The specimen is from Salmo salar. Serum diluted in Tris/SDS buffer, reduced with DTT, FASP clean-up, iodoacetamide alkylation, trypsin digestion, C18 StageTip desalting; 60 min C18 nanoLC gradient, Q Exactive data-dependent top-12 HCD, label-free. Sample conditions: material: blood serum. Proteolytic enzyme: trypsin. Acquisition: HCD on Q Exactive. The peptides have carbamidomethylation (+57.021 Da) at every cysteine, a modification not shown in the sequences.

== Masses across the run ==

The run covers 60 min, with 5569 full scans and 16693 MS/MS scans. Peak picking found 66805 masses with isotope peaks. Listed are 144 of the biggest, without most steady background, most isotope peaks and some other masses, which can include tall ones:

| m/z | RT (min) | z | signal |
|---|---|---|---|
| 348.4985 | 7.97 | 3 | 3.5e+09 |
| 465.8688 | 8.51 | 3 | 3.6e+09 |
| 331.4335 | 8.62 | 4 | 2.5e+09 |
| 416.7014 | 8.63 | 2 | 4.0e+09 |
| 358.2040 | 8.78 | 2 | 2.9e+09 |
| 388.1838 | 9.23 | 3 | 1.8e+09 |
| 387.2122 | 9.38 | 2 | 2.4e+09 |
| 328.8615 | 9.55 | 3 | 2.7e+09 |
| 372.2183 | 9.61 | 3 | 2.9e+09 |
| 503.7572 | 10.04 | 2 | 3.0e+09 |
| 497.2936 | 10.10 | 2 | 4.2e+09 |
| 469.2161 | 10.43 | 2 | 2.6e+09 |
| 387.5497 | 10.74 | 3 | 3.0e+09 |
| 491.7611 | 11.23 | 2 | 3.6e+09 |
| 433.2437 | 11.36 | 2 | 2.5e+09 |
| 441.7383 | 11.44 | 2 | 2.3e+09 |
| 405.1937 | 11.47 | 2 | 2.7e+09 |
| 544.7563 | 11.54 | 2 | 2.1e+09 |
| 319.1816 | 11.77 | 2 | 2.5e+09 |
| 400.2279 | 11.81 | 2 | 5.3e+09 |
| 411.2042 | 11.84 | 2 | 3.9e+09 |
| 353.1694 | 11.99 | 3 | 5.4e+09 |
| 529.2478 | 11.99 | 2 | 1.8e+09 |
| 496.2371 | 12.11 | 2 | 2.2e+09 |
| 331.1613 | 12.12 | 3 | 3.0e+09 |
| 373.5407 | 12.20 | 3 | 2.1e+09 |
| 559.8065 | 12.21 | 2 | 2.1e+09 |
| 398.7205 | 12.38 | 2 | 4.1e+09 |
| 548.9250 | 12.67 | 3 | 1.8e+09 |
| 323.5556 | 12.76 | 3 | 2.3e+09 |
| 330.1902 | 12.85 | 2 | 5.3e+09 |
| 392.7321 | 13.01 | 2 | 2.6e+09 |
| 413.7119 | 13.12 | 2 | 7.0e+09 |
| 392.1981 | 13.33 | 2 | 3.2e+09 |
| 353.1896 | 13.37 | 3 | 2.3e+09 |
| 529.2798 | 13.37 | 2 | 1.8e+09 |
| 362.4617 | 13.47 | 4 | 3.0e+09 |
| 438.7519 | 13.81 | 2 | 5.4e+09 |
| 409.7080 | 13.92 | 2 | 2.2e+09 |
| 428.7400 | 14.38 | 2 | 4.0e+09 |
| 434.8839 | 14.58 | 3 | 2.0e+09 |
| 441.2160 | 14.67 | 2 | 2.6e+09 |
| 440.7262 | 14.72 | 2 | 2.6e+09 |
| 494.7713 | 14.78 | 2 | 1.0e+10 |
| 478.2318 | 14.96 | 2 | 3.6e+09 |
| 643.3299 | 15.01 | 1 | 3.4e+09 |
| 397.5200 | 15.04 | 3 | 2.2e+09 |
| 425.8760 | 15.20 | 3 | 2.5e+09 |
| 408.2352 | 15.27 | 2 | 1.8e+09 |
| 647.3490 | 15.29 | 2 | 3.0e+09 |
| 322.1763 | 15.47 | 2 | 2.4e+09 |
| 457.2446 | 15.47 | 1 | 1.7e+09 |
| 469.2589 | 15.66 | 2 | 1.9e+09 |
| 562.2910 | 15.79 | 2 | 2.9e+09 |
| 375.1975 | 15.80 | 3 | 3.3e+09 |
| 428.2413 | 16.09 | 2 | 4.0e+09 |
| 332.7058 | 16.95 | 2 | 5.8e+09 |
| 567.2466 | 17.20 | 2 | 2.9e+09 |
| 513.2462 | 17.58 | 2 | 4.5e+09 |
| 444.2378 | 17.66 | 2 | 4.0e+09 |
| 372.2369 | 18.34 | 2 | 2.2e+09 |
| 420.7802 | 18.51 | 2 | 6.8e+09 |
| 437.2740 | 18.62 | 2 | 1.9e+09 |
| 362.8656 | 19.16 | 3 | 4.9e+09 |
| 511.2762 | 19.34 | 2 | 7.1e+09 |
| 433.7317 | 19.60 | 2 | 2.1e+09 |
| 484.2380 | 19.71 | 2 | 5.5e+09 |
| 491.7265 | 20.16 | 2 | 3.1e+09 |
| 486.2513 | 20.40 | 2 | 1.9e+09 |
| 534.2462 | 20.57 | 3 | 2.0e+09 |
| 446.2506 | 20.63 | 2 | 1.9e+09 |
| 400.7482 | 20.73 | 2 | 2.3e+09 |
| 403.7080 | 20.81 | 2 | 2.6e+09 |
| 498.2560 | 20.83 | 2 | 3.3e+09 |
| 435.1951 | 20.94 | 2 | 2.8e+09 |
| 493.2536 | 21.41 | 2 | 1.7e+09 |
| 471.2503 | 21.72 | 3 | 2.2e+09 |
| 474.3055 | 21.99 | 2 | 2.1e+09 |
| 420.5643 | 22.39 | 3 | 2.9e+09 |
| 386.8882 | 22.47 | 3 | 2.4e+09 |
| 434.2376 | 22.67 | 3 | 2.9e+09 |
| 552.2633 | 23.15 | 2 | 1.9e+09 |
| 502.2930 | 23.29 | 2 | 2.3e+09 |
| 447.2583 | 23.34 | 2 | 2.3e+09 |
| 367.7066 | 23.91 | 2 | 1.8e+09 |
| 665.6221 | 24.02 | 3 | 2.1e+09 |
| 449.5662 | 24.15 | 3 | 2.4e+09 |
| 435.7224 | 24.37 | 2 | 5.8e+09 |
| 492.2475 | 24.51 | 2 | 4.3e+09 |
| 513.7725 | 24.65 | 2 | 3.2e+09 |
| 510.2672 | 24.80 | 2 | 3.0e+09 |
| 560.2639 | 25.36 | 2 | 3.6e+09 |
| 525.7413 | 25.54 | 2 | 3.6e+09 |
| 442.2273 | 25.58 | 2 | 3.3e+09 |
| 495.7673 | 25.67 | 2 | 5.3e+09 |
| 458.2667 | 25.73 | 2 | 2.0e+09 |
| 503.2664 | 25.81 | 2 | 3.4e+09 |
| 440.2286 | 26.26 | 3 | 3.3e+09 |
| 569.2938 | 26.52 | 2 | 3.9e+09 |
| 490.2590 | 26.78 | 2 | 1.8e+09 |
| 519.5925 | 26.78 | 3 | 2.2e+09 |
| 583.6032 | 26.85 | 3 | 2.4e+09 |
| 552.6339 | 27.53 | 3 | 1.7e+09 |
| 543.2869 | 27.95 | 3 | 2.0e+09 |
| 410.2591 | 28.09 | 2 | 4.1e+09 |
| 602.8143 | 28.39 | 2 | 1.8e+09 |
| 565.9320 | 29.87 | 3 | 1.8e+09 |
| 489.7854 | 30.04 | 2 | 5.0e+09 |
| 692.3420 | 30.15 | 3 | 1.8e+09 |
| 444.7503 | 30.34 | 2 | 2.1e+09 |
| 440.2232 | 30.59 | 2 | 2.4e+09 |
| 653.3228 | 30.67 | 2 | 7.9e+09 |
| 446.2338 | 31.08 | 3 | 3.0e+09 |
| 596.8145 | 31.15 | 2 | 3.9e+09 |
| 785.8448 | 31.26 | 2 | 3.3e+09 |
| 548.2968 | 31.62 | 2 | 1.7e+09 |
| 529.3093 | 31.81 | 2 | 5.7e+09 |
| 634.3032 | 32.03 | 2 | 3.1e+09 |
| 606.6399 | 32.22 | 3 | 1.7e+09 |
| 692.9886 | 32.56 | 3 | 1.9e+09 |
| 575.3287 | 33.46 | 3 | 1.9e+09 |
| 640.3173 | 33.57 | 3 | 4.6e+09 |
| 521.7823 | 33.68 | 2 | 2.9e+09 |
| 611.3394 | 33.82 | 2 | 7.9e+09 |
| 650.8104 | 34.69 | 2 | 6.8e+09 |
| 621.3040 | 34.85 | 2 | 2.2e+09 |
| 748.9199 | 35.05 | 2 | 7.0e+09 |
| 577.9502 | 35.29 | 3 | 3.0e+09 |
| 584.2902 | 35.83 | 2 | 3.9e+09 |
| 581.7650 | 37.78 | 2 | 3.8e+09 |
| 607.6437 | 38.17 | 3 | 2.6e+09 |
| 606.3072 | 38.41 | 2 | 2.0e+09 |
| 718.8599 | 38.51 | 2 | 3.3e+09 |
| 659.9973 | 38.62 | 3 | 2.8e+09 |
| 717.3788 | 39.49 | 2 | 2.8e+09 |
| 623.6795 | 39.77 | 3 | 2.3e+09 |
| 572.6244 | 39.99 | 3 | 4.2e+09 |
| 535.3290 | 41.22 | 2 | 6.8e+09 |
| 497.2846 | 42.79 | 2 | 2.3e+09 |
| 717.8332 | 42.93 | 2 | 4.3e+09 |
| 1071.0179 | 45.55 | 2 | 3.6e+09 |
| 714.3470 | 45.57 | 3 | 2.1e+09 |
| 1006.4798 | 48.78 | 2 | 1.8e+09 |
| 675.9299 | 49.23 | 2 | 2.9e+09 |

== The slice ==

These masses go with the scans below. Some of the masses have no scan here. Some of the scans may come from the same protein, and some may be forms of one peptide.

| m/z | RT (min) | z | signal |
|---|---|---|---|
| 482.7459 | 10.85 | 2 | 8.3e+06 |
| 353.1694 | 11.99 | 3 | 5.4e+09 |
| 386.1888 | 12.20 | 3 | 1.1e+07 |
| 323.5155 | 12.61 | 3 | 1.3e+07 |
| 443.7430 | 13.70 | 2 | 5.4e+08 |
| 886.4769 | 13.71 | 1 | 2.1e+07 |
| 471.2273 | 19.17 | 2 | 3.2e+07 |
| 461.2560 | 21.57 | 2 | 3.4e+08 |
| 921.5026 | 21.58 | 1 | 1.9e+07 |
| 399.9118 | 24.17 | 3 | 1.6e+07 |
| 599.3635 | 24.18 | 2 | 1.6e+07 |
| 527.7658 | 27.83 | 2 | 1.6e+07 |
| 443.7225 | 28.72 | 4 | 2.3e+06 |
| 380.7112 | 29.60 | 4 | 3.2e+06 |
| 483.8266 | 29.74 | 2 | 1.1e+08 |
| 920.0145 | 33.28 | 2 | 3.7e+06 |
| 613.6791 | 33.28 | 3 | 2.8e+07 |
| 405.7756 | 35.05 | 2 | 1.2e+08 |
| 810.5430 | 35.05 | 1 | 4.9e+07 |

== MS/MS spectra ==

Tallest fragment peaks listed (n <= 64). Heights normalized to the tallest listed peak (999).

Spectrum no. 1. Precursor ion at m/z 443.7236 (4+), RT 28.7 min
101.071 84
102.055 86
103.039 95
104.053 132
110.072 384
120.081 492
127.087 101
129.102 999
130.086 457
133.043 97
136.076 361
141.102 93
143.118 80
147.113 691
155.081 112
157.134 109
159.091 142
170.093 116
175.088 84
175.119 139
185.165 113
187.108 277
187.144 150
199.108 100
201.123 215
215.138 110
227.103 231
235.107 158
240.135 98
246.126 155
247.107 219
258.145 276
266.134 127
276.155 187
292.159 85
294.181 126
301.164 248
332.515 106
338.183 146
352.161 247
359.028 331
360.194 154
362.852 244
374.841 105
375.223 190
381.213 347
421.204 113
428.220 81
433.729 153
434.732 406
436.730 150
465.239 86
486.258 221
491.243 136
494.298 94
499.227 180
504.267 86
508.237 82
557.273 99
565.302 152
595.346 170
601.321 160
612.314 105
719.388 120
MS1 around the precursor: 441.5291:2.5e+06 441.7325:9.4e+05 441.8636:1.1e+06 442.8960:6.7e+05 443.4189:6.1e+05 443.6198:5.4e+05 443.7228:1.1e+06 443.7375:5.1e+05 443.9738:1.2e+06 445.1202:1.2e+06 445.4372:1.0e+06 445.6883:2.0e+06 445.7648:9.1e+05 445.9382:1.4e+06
Marked peaks: y1 (147.113), y2 (276.155), y3 (375.223), y4 (504.267), y5 (601.321), y5++ (301.164), b3 (352.161), b4 (499.227), b5 (612.314), b7++ (428.220), b8++ (508.237), y1-H2O (129.102), y1-NH3 (130.086), y2-H2O (258.145), y4-H2O (486.258), y5-H2O++ (292.159), a2 (187.108), immonium E (102.055), immonium H (110.072), immonium F (120.081), immonium C(cam) (133.043)
Possible identities:
  DVHFLKDCVGPEVEK - very strong, 99%

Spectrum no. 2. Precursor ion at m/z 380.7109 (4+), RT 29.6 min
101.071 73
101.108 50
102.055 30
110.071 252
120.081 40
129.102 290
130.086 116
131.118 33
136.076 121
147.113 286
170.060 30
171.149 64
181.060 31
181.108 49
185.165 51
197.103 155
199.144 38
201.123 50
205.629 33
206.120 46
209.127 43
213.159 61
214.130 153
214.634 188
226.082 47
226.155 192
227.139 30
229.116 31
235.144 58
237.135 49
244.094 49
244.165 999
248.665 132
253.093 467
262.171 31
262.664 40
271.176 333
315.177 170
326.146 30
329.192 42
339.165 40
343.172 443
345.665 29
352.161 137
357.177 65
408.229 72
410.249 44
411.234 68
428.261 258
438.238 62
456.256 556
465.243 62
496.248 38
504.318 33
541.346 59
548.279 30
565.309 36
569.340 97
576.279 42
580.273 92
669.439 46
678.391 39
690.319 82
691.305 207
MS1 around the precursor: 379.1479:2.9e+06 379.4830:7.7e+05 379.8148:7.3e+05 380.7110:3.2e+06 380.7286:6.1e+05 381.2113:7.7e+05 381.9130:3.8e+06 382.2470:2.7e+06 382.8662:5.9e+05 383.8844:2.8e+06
Marked peaks: y1 (147.113), y2 (244.165), y4 (496.248), b2 (214.130), b3 (343.172), b4 (456.256), b5 (569.340), y1-H2O (129.102), y1-NH3 (130.086), y2-H2O (226.155), y2-NH3 (227.139), b2-NH3 (197.103), b3-NH3 (326.146), a3 (315.177), a4 (428.261), a5 (541.346), int(LV-CO) (185.165), int(LV) (213.159), int(VH) (237.135), int(QD) (244.094), int(HD) (253.093), int(VHD) (352.161), int(LQD) (357.177), int(DLVH) (465.243), immonium Q (101.071), immonium K (101.108), immonium E (102.055), immonium H (110.071)
Possible identities:
  GRELLQDLVHDPK - very strong, 99%

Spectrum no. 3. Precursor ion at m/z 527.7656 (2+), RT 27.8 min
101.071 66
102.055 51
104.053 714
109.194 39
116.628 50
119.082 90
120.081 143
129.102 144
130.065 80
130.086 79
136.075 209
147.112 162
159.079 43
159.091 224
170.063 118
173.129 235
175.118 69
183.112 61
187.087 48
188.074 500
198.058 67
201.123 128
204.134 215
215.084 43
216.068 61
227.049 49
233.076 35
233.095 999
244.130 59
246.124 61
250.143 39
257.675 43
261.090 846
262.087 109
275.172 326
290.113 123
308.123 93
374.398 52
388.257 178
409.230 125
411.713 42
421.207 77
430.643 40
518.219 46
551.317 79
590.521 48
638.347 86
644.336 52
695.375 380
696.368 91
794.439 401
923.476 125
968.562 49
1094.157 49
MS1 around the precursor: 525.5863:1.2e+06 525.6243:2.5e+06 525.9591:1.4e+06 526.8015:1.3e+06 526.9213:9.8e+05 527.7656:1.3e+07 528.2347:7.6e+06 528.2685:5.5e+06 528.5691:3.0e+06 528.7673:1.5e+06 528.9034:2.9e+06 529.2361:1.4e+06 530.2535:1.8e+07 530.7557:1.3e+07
Marked peaks: y1 (147.112), y2 (204.134), y3 (275.172), y4 (388.257), y5 (551.317), y6 (638.347), y7 (695.375), y8 (794.439), y9 (923.476), b2 (261.090), y1-H2O (129.102), y1-NH3 (130.086), a2 (233.095), int(VGS) (244.130), int(GSY-H2O) (290.113), int(GSY) (308.123), int(GSYL) (421.207), immonium E (102.055), immonium M (104.053), immonium Y (136.075)
Possible identities:
  MEVGSYLAGK - very strong, 99%

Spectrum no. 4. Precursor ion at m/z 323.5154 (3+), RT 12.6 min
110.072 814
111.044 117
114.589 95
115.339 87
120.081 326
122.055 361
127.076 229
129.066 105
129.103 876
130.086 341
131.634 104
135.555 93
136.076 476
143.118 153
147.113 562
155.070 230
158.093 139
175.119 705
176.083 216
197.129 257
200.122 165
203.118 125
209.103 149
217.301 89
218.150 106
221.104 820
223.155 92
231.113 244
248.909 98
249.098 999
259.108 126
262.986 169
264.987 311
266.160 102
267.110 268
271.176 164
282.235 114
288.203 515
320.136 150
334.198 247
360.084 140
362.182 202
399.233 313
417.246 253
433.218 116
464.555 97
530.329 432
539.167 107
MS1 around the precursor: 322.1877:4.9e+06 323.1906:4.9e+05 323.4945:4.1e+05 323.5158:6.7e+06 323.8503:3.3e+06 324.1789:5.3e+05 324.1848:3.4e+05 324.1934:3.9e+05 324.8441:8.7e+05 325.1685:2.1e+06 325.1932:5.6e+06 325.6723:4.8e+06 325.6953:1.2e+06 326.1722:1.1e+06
Marked peaks: no ion series assigned
Possible identities: not identified

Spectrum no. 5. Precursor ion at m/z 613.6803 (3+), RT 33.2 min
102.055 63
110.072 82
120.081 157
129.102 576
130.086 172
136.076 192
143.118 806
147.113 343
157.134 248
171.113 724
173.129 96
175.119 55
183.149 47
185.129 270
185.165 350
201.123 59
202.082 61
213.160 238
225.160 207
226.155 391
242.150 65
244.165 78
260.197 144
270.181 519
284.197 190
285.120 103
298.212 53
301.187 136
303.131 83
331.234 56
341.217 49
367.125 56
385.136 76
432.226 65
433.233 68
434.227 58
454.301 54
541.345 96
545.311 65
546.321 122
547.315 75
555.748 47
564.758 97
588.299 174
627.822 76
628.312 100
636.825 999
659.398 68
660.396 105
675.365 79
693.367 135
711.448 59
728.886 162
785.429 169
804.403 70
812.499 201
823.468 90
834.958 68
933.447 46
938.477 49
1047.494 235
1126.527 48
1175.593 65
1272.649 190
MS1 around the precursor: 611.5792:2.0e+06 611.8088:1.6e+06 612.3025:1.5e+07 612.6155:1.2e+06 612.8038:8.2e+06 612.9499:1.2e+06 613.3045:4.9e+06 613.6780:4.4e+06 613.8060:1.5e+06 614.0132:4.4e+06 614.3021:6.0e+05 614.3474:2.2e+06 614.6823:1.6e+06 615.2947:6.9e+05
Marked peaks: y1 (147.113), y2 (260.197), y3 (331.234), y5 (546.321), y6 (675.365), y7 (804.403), y8 (933.447), y9 (1047.494), y10 (1175.593), y10++ (588.299), y11 (1272.649), y11++ (636.825), y12++ (693.367), y13++ (728.886), y14++ (785.429), y15++ (834.958), b2 (171.113), b3 (270.181), b5 (454.301), y1-H2O (129.102), y1-NH3 (130.086), y11-H2O++ (627.822), y11-NH3++ (628.312), a2 (143.118), int(LA-CO) (157.134), int(LA) (185.129), int(LV-CO) (185.165), int(LV) (213.160), int(PK) (226.155), int(VLA) (284.197), int(LAL) (298.212), immonium E (102.055)
Possible identities:
  GLVLALPKNEEENTALK - very strong, 99%

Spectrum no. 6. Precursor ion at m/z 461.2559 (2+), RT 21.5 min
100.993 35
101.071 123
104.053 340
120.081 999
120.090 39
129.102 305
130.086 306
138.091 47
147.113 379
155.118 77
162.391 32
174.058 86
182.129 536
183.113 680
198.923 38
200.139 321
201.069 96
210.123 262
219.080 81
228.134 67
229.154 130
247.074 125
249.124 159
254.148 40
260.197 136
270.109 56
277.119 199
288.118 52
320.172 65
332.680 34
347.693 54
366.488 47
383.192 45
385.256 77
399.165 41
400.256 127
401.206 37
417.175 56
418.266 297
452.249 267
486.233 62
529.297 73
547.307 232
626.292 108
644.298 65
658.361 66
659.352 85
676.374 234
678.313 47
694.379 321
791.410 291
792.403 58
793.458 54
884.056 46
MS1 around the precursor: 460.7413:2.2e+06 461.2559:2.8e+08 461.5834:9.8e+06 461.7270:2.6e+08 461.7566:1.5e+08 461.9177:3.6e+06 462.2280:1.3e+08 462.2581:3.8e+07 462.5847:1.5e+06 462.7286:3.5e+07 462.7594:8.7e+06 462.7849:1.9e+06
Marked peaks: y1 (147.113), y2 (260.197), y4 (418.266), y5 (547.307), y6 (694.379), y6++ (347.693), b2 (228.134), y1-H2O (129.102), y1-NH3 (130.086), y4-H2O (400.256), y5-H2O (529.297), b2-H2O (210.123), b4-H2O (486.233), b6-H2O (644.298), a1 (101.071), a2 (200.139), prec-H2O++ (452.249), int(FE-CO) (249.124), int(EGT-H2O) (270.109), int(FE) (277.119), int(EGT) (288.118), int(EGTL) (401.206), immonium F (120.081)
Possible identities:
  QVFEGTLK - very strong, 99%

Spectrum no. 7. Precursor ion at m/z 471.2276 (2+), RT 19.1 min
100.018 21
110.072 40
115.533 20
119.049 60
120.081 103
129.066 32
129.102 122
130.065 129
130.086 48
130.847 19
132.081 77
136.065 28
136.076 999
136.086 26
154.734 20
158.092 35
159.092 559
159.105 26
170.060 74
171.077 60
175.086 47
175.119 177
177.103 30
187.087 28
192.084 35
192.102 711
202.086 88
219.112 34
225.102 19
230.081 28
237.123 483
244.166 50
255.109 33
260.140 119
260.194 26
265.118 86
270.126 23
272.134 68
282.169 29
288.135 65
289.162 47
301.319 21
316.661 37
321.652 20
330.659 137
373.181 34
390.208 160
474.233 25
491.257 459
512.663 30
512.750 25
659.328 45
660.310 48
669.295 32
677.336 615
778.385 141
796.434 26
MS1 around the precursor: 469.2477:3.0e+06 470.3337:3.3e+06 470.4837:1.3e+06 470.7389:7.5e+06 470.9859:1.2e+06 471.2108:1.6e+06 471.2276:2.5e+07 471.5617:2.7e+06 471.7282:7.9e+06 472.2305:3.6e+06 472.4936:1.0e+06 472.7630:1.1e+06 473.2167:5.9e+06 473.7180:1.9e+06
Marked peaks: y1 (175.119), y2 (289.162), y3 (390.208), y4 (491.257), y5 (677.336), y6 (778.385), b2 (265.118), y1-NH3 (158.092), y2-NH3 (272.134), y3-NH3 (373.181), y4-NH3 (474.233), y5-H2O (659.328), y5-NH3 (660.310), y5-NH3++ (330.659), a2 (237.123), int(TW-CO) (260.140), int(TW-H2O) (270.126), int(TW) (288.135), immonium Y (136.076), immonium W (159.092)
Possible identities:
  YTWTTNR - very strong, 99%

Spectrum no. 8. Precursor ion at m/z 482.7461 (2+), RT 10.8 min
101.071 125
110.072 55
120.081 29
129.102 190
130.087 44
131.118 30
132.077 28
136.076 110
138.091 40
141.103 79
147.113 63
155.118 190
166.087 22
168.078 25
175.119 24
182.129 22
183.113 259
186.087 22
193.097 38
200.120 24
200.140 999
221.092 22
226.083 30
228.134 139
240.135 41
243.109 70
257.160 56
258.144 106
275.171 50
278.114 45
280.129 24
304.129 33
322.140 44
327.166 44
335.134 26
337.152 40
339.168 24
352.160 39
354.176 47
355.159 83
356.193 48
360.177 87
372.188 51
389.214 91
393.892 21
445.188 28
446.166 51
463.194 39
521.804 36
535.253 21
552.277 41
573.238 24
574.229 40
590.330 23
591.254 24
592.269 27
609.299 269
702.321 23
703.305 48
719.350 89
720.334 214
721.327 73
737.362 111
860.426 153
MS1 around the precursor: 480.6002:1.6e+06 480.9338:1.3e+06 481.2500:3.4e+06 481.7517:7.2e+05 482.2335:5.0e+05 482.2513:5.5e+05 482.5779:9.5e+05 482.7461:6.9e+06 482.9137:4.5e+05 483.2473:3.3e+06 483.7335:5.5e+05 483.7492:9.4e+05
Marked peaks: y1 (147.113), y2 (275.171), y3 (389.214), y4 (552.277), y5 (609.299), y6 (737.362), b2 (228.134), b3 (356.193), y1-H2O (129.102), y1-NH3 (130.087), y2-H2O (257.160), y2-NH3 (258.144), y3-NH3 (372.188), y4-NH3 (535.253), y5-NH3 (592.269), y6-NH3 (720.334), b3-NH3 (339.168), a2 (200.140), int(QG) (186.087), int(GY-CO) (193.097), int(GY) (221.092), int(NQ) (243.109), int(YN) (278.114), int(GYN) (335.134), int(QGYN) (463.194), immonium Q (101.071), immonium Y (136.076)
Possible identities:
  NLQGYNQK - very strong, 99%

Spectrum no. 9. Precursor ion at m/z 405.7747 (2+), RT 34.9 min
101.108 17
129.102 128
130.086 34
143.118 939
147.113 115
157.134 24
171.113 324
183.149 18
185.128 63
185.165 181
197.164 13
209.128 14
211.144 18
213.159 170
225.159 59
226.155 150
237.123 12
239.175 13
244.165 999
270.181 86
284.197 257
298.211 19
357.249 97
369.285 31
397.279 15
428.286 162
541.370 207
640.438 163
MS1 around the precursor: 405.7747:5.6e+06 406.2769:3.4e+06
Compared with scan 5, the neutral mass is about 1028.48 Da lighter. Shared peaks include that scan's b2, b3 and y1. Shifted by that mass: that scan's y11 to 244.165 (y2 here).
Marked peaks: y1 (147.113), y2 (244.165), y3 (357.249), y4 (428.286), y5 (541.370), y6 (640.438), b2 (171.113), b3 (270.181), y1-H2O (129.102), y1-NH3 (130.086), y2-H2O (226.155), a2 (143.118), int(LA-CO) (157.134), int(LP-CO) (183.149), int(LA) (185.128), int(LV-CO) (185.165), int(LP) (211.144), int(LV) (213.159), int(VLA) (284.197), int(LAL) (298.211), int(LVLA) (397.279), immonium K (101.108)
Possible identities:
  GLVLALPK - very strong, 99%

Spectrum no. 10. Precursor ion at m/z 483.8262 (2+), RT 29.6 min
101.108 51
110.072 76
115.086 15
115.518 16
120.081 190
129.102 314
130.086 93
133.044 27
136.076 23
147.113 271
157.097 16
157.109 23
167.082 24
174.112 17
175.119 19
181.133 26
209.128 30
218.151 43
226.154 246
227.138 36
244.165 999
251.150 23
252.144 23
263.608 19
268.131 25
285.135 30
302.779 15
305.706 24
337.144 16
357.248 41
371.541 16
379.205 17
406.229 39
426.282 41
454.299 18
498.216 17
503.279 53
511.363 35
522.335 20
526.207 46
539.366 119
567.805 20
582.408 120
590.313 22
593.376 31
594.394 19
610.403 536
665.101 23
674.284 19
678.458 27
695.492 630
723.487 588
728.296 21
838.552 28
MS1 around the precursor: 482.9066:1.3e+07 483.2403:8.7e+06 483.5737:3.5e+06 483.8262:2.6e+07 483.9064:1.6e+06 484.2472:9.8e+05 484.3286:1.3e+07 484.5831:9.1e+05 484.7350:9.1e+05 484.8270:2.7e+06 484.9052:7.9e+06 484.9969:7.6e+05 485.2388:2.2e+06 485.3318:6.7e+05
Relative to scan 9, the neutral mass is about 156.10 Da heavier. Recurring here: scan 9's y1, y2 and y3. Shifted by that mass: that scan's b3 to 426.282 (b4 here).
Marked peaks: y1 (147.113), y2 (244.165), y3 (357.248), b4 (426.282), b5 (539.366), b6 (610.403), b6++ (305.706), b7 (723.487), y1-H2O (129.102), y1-NH3 (130.086), y2-H2O (226.154), y2-NH3 (227.138), b5-NH3 (522.335), b6-NH3 (593.376), a6 (582.408), a7 (695.492), immonium K (101.108)
Possible identities:
  RGLVLALPK - very strong, 99%

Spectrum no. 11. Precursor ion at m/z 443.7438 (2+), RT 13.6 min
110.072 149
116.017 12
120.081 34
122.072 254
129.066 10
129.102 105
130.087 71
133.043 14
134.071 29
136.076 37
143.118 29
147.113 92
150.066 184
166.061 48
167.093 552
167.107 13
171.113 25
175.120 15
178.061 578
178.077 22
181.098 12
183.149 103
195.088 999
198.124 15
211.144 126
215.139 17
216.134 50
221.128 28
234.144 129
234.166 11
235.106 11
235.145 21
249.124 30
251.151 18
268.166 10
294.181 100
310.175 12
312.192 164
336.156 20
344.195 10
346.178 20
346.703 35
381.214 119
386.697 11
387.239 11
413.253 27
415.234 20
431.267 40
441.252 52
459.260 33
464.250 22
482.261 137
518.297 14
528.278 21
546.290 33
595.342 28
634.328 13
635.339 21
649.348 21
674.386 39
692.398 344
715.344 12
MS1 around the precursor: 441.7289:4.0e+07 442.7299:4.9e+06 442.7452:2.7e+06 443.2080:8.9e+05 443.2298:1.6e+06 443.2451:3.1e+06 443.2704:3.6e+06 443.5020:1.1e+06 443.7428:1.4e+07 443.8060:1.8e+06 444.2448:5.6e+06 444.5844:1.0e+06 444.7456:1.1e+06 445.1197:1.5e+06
Marked peaks: y1 (147.113), y2 (234.144), y3 (381.214), y4 (482.261), y5 (595.342), y6 (692.398), y6++ (346.703), y7++ (415.234), b2 (195.088), y1-H2O (129.102), y1-NH3 (130.087), y2-H2O (216.134), y4-H2O (464.250), y6-H2O (674.386), a2 (167.093), int(PL-CO) (183.149), int(PL) (211.144), int(LT) (215.139), int(TF-CO) (221.128), int(FS) (235.106), int(TF) (249.124), int(PLT-H2O) (294.181), int(PLT) (312.192), int(TFS) (336.156), int(PLTF) (459.260), int(PLTFS) (546.290), immonium H (110.072), immonium F (120.081)
Possible identities:
  GHPLTFSK - very strong, 99%

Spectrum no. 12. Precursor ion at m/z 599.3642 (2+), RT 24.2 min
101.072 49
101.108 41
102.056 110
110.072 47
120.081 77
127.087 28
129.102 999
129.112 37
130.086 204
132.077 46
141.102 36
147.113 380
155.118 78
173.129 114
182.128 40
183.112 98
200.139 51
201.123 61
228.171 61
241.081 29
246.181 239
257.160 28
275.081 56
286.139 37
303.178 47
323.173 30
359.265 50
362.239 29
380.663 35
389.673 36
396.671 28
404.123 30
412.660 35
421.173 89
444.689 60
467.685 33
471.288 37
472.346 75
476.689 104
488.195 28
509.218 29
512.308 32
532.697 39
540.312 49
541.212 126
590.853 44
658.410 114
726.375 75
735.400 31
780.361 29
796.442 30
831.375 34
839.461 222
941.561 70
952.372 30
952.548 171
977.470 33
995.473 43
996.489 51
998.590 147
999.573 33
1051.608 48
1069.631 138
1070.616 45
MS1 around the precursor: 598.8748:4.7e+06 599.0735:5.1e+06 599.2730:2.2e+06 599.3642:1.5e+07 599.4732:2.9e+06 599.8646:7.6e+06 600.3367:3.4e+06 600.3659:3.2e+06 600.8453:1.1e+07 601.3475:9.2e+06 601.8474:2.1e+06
Marked peaks: y1 (147.113), y2 (246.181), y3 (359.265), y4 (472.346), y6 (658.410), y9 (941.561), y9++ (471.288), y10 (998.590), y11 (1069.631), b2 (200.139), b3 (257.160), b6 (540.312), b8 (726.375), b9 (839.461), b10 (952.548), b11 (1051.608), y1-H2O (129.102), y1-NH3 (130.086), y2-H2O (228.171), b2-H2O (182.128), b2-NH3 (183.112), a1 (101.108), prec-NH3++ (590.853), int(VGE) (286.139), immonium E (102.056)
Possible identities:
  KAGPSVGELIVK - very strong, 99%

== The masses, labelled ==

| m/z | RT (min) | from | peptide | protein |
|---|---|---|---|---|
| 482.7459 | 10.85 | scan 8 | NLQGYNQK | GSTA |
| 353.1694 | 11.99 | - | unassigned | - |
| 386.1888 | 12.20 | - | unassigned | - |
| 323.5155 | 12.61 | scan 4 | unassigned | - |
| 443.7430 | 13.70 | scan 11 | GHPLTFSK | MBL2 |
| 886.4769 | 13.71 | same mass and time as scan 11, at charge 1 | GHPLTFSK | MBL2 |
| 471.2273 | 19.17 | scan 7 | YTWTTNR | Carboxypeptidase B2 (A0A1S3MQX7) |
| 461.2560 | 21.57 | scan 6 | QVFEGTLK | MBL2 |
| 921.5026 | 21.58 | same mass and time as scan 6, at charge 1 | QVFEGTLK | MBL2 |
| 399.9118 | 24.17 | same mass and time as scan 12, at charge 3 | KAGPSVGELIVK | Histone H1-like (A0ABM3CL54) |
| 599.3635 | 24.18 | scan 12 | KAGPSVGELIVK | Histone H1-like (A0ABM3CL54) |
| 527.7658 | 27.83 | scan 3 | MEVGSYLAGK | GSTA |
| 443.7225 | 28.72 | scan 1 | DVHFLKDCVGPEVEK | pgk1 |
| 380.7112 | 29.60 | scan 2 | GRELLQDLVHDPK | Protein LEG1 homolog (A0A1S3M9N9) |
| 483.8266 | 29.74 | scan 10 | RGLVLALPK | MBL2 |
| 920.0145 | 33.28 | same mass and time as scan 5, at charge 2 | GLVLALPKNEEENTALK | MBL2 |
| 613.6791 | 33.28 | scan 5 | GLVLALPKNEEENTALK | MBL2 |
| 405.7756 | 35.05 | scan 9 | GLVLALPK | MBL2 |
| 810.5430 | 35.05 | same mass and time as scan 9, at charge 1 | GLVLALPK | MBL2 |

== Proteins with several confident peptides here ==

- Scans 3 and 8: 2 peptides of Glutathione S-transferase A (GSTA, B9EM96). These scans cover residues 27-34 and 154-163 of its 226 residues.
- Scans 5, 6, 9, 10 and 11: 5 peptides of Mannose-binding protein C (MBL2, B5XEZ1). These scans cover residues 148-173 and 193-200 of its 240 residues.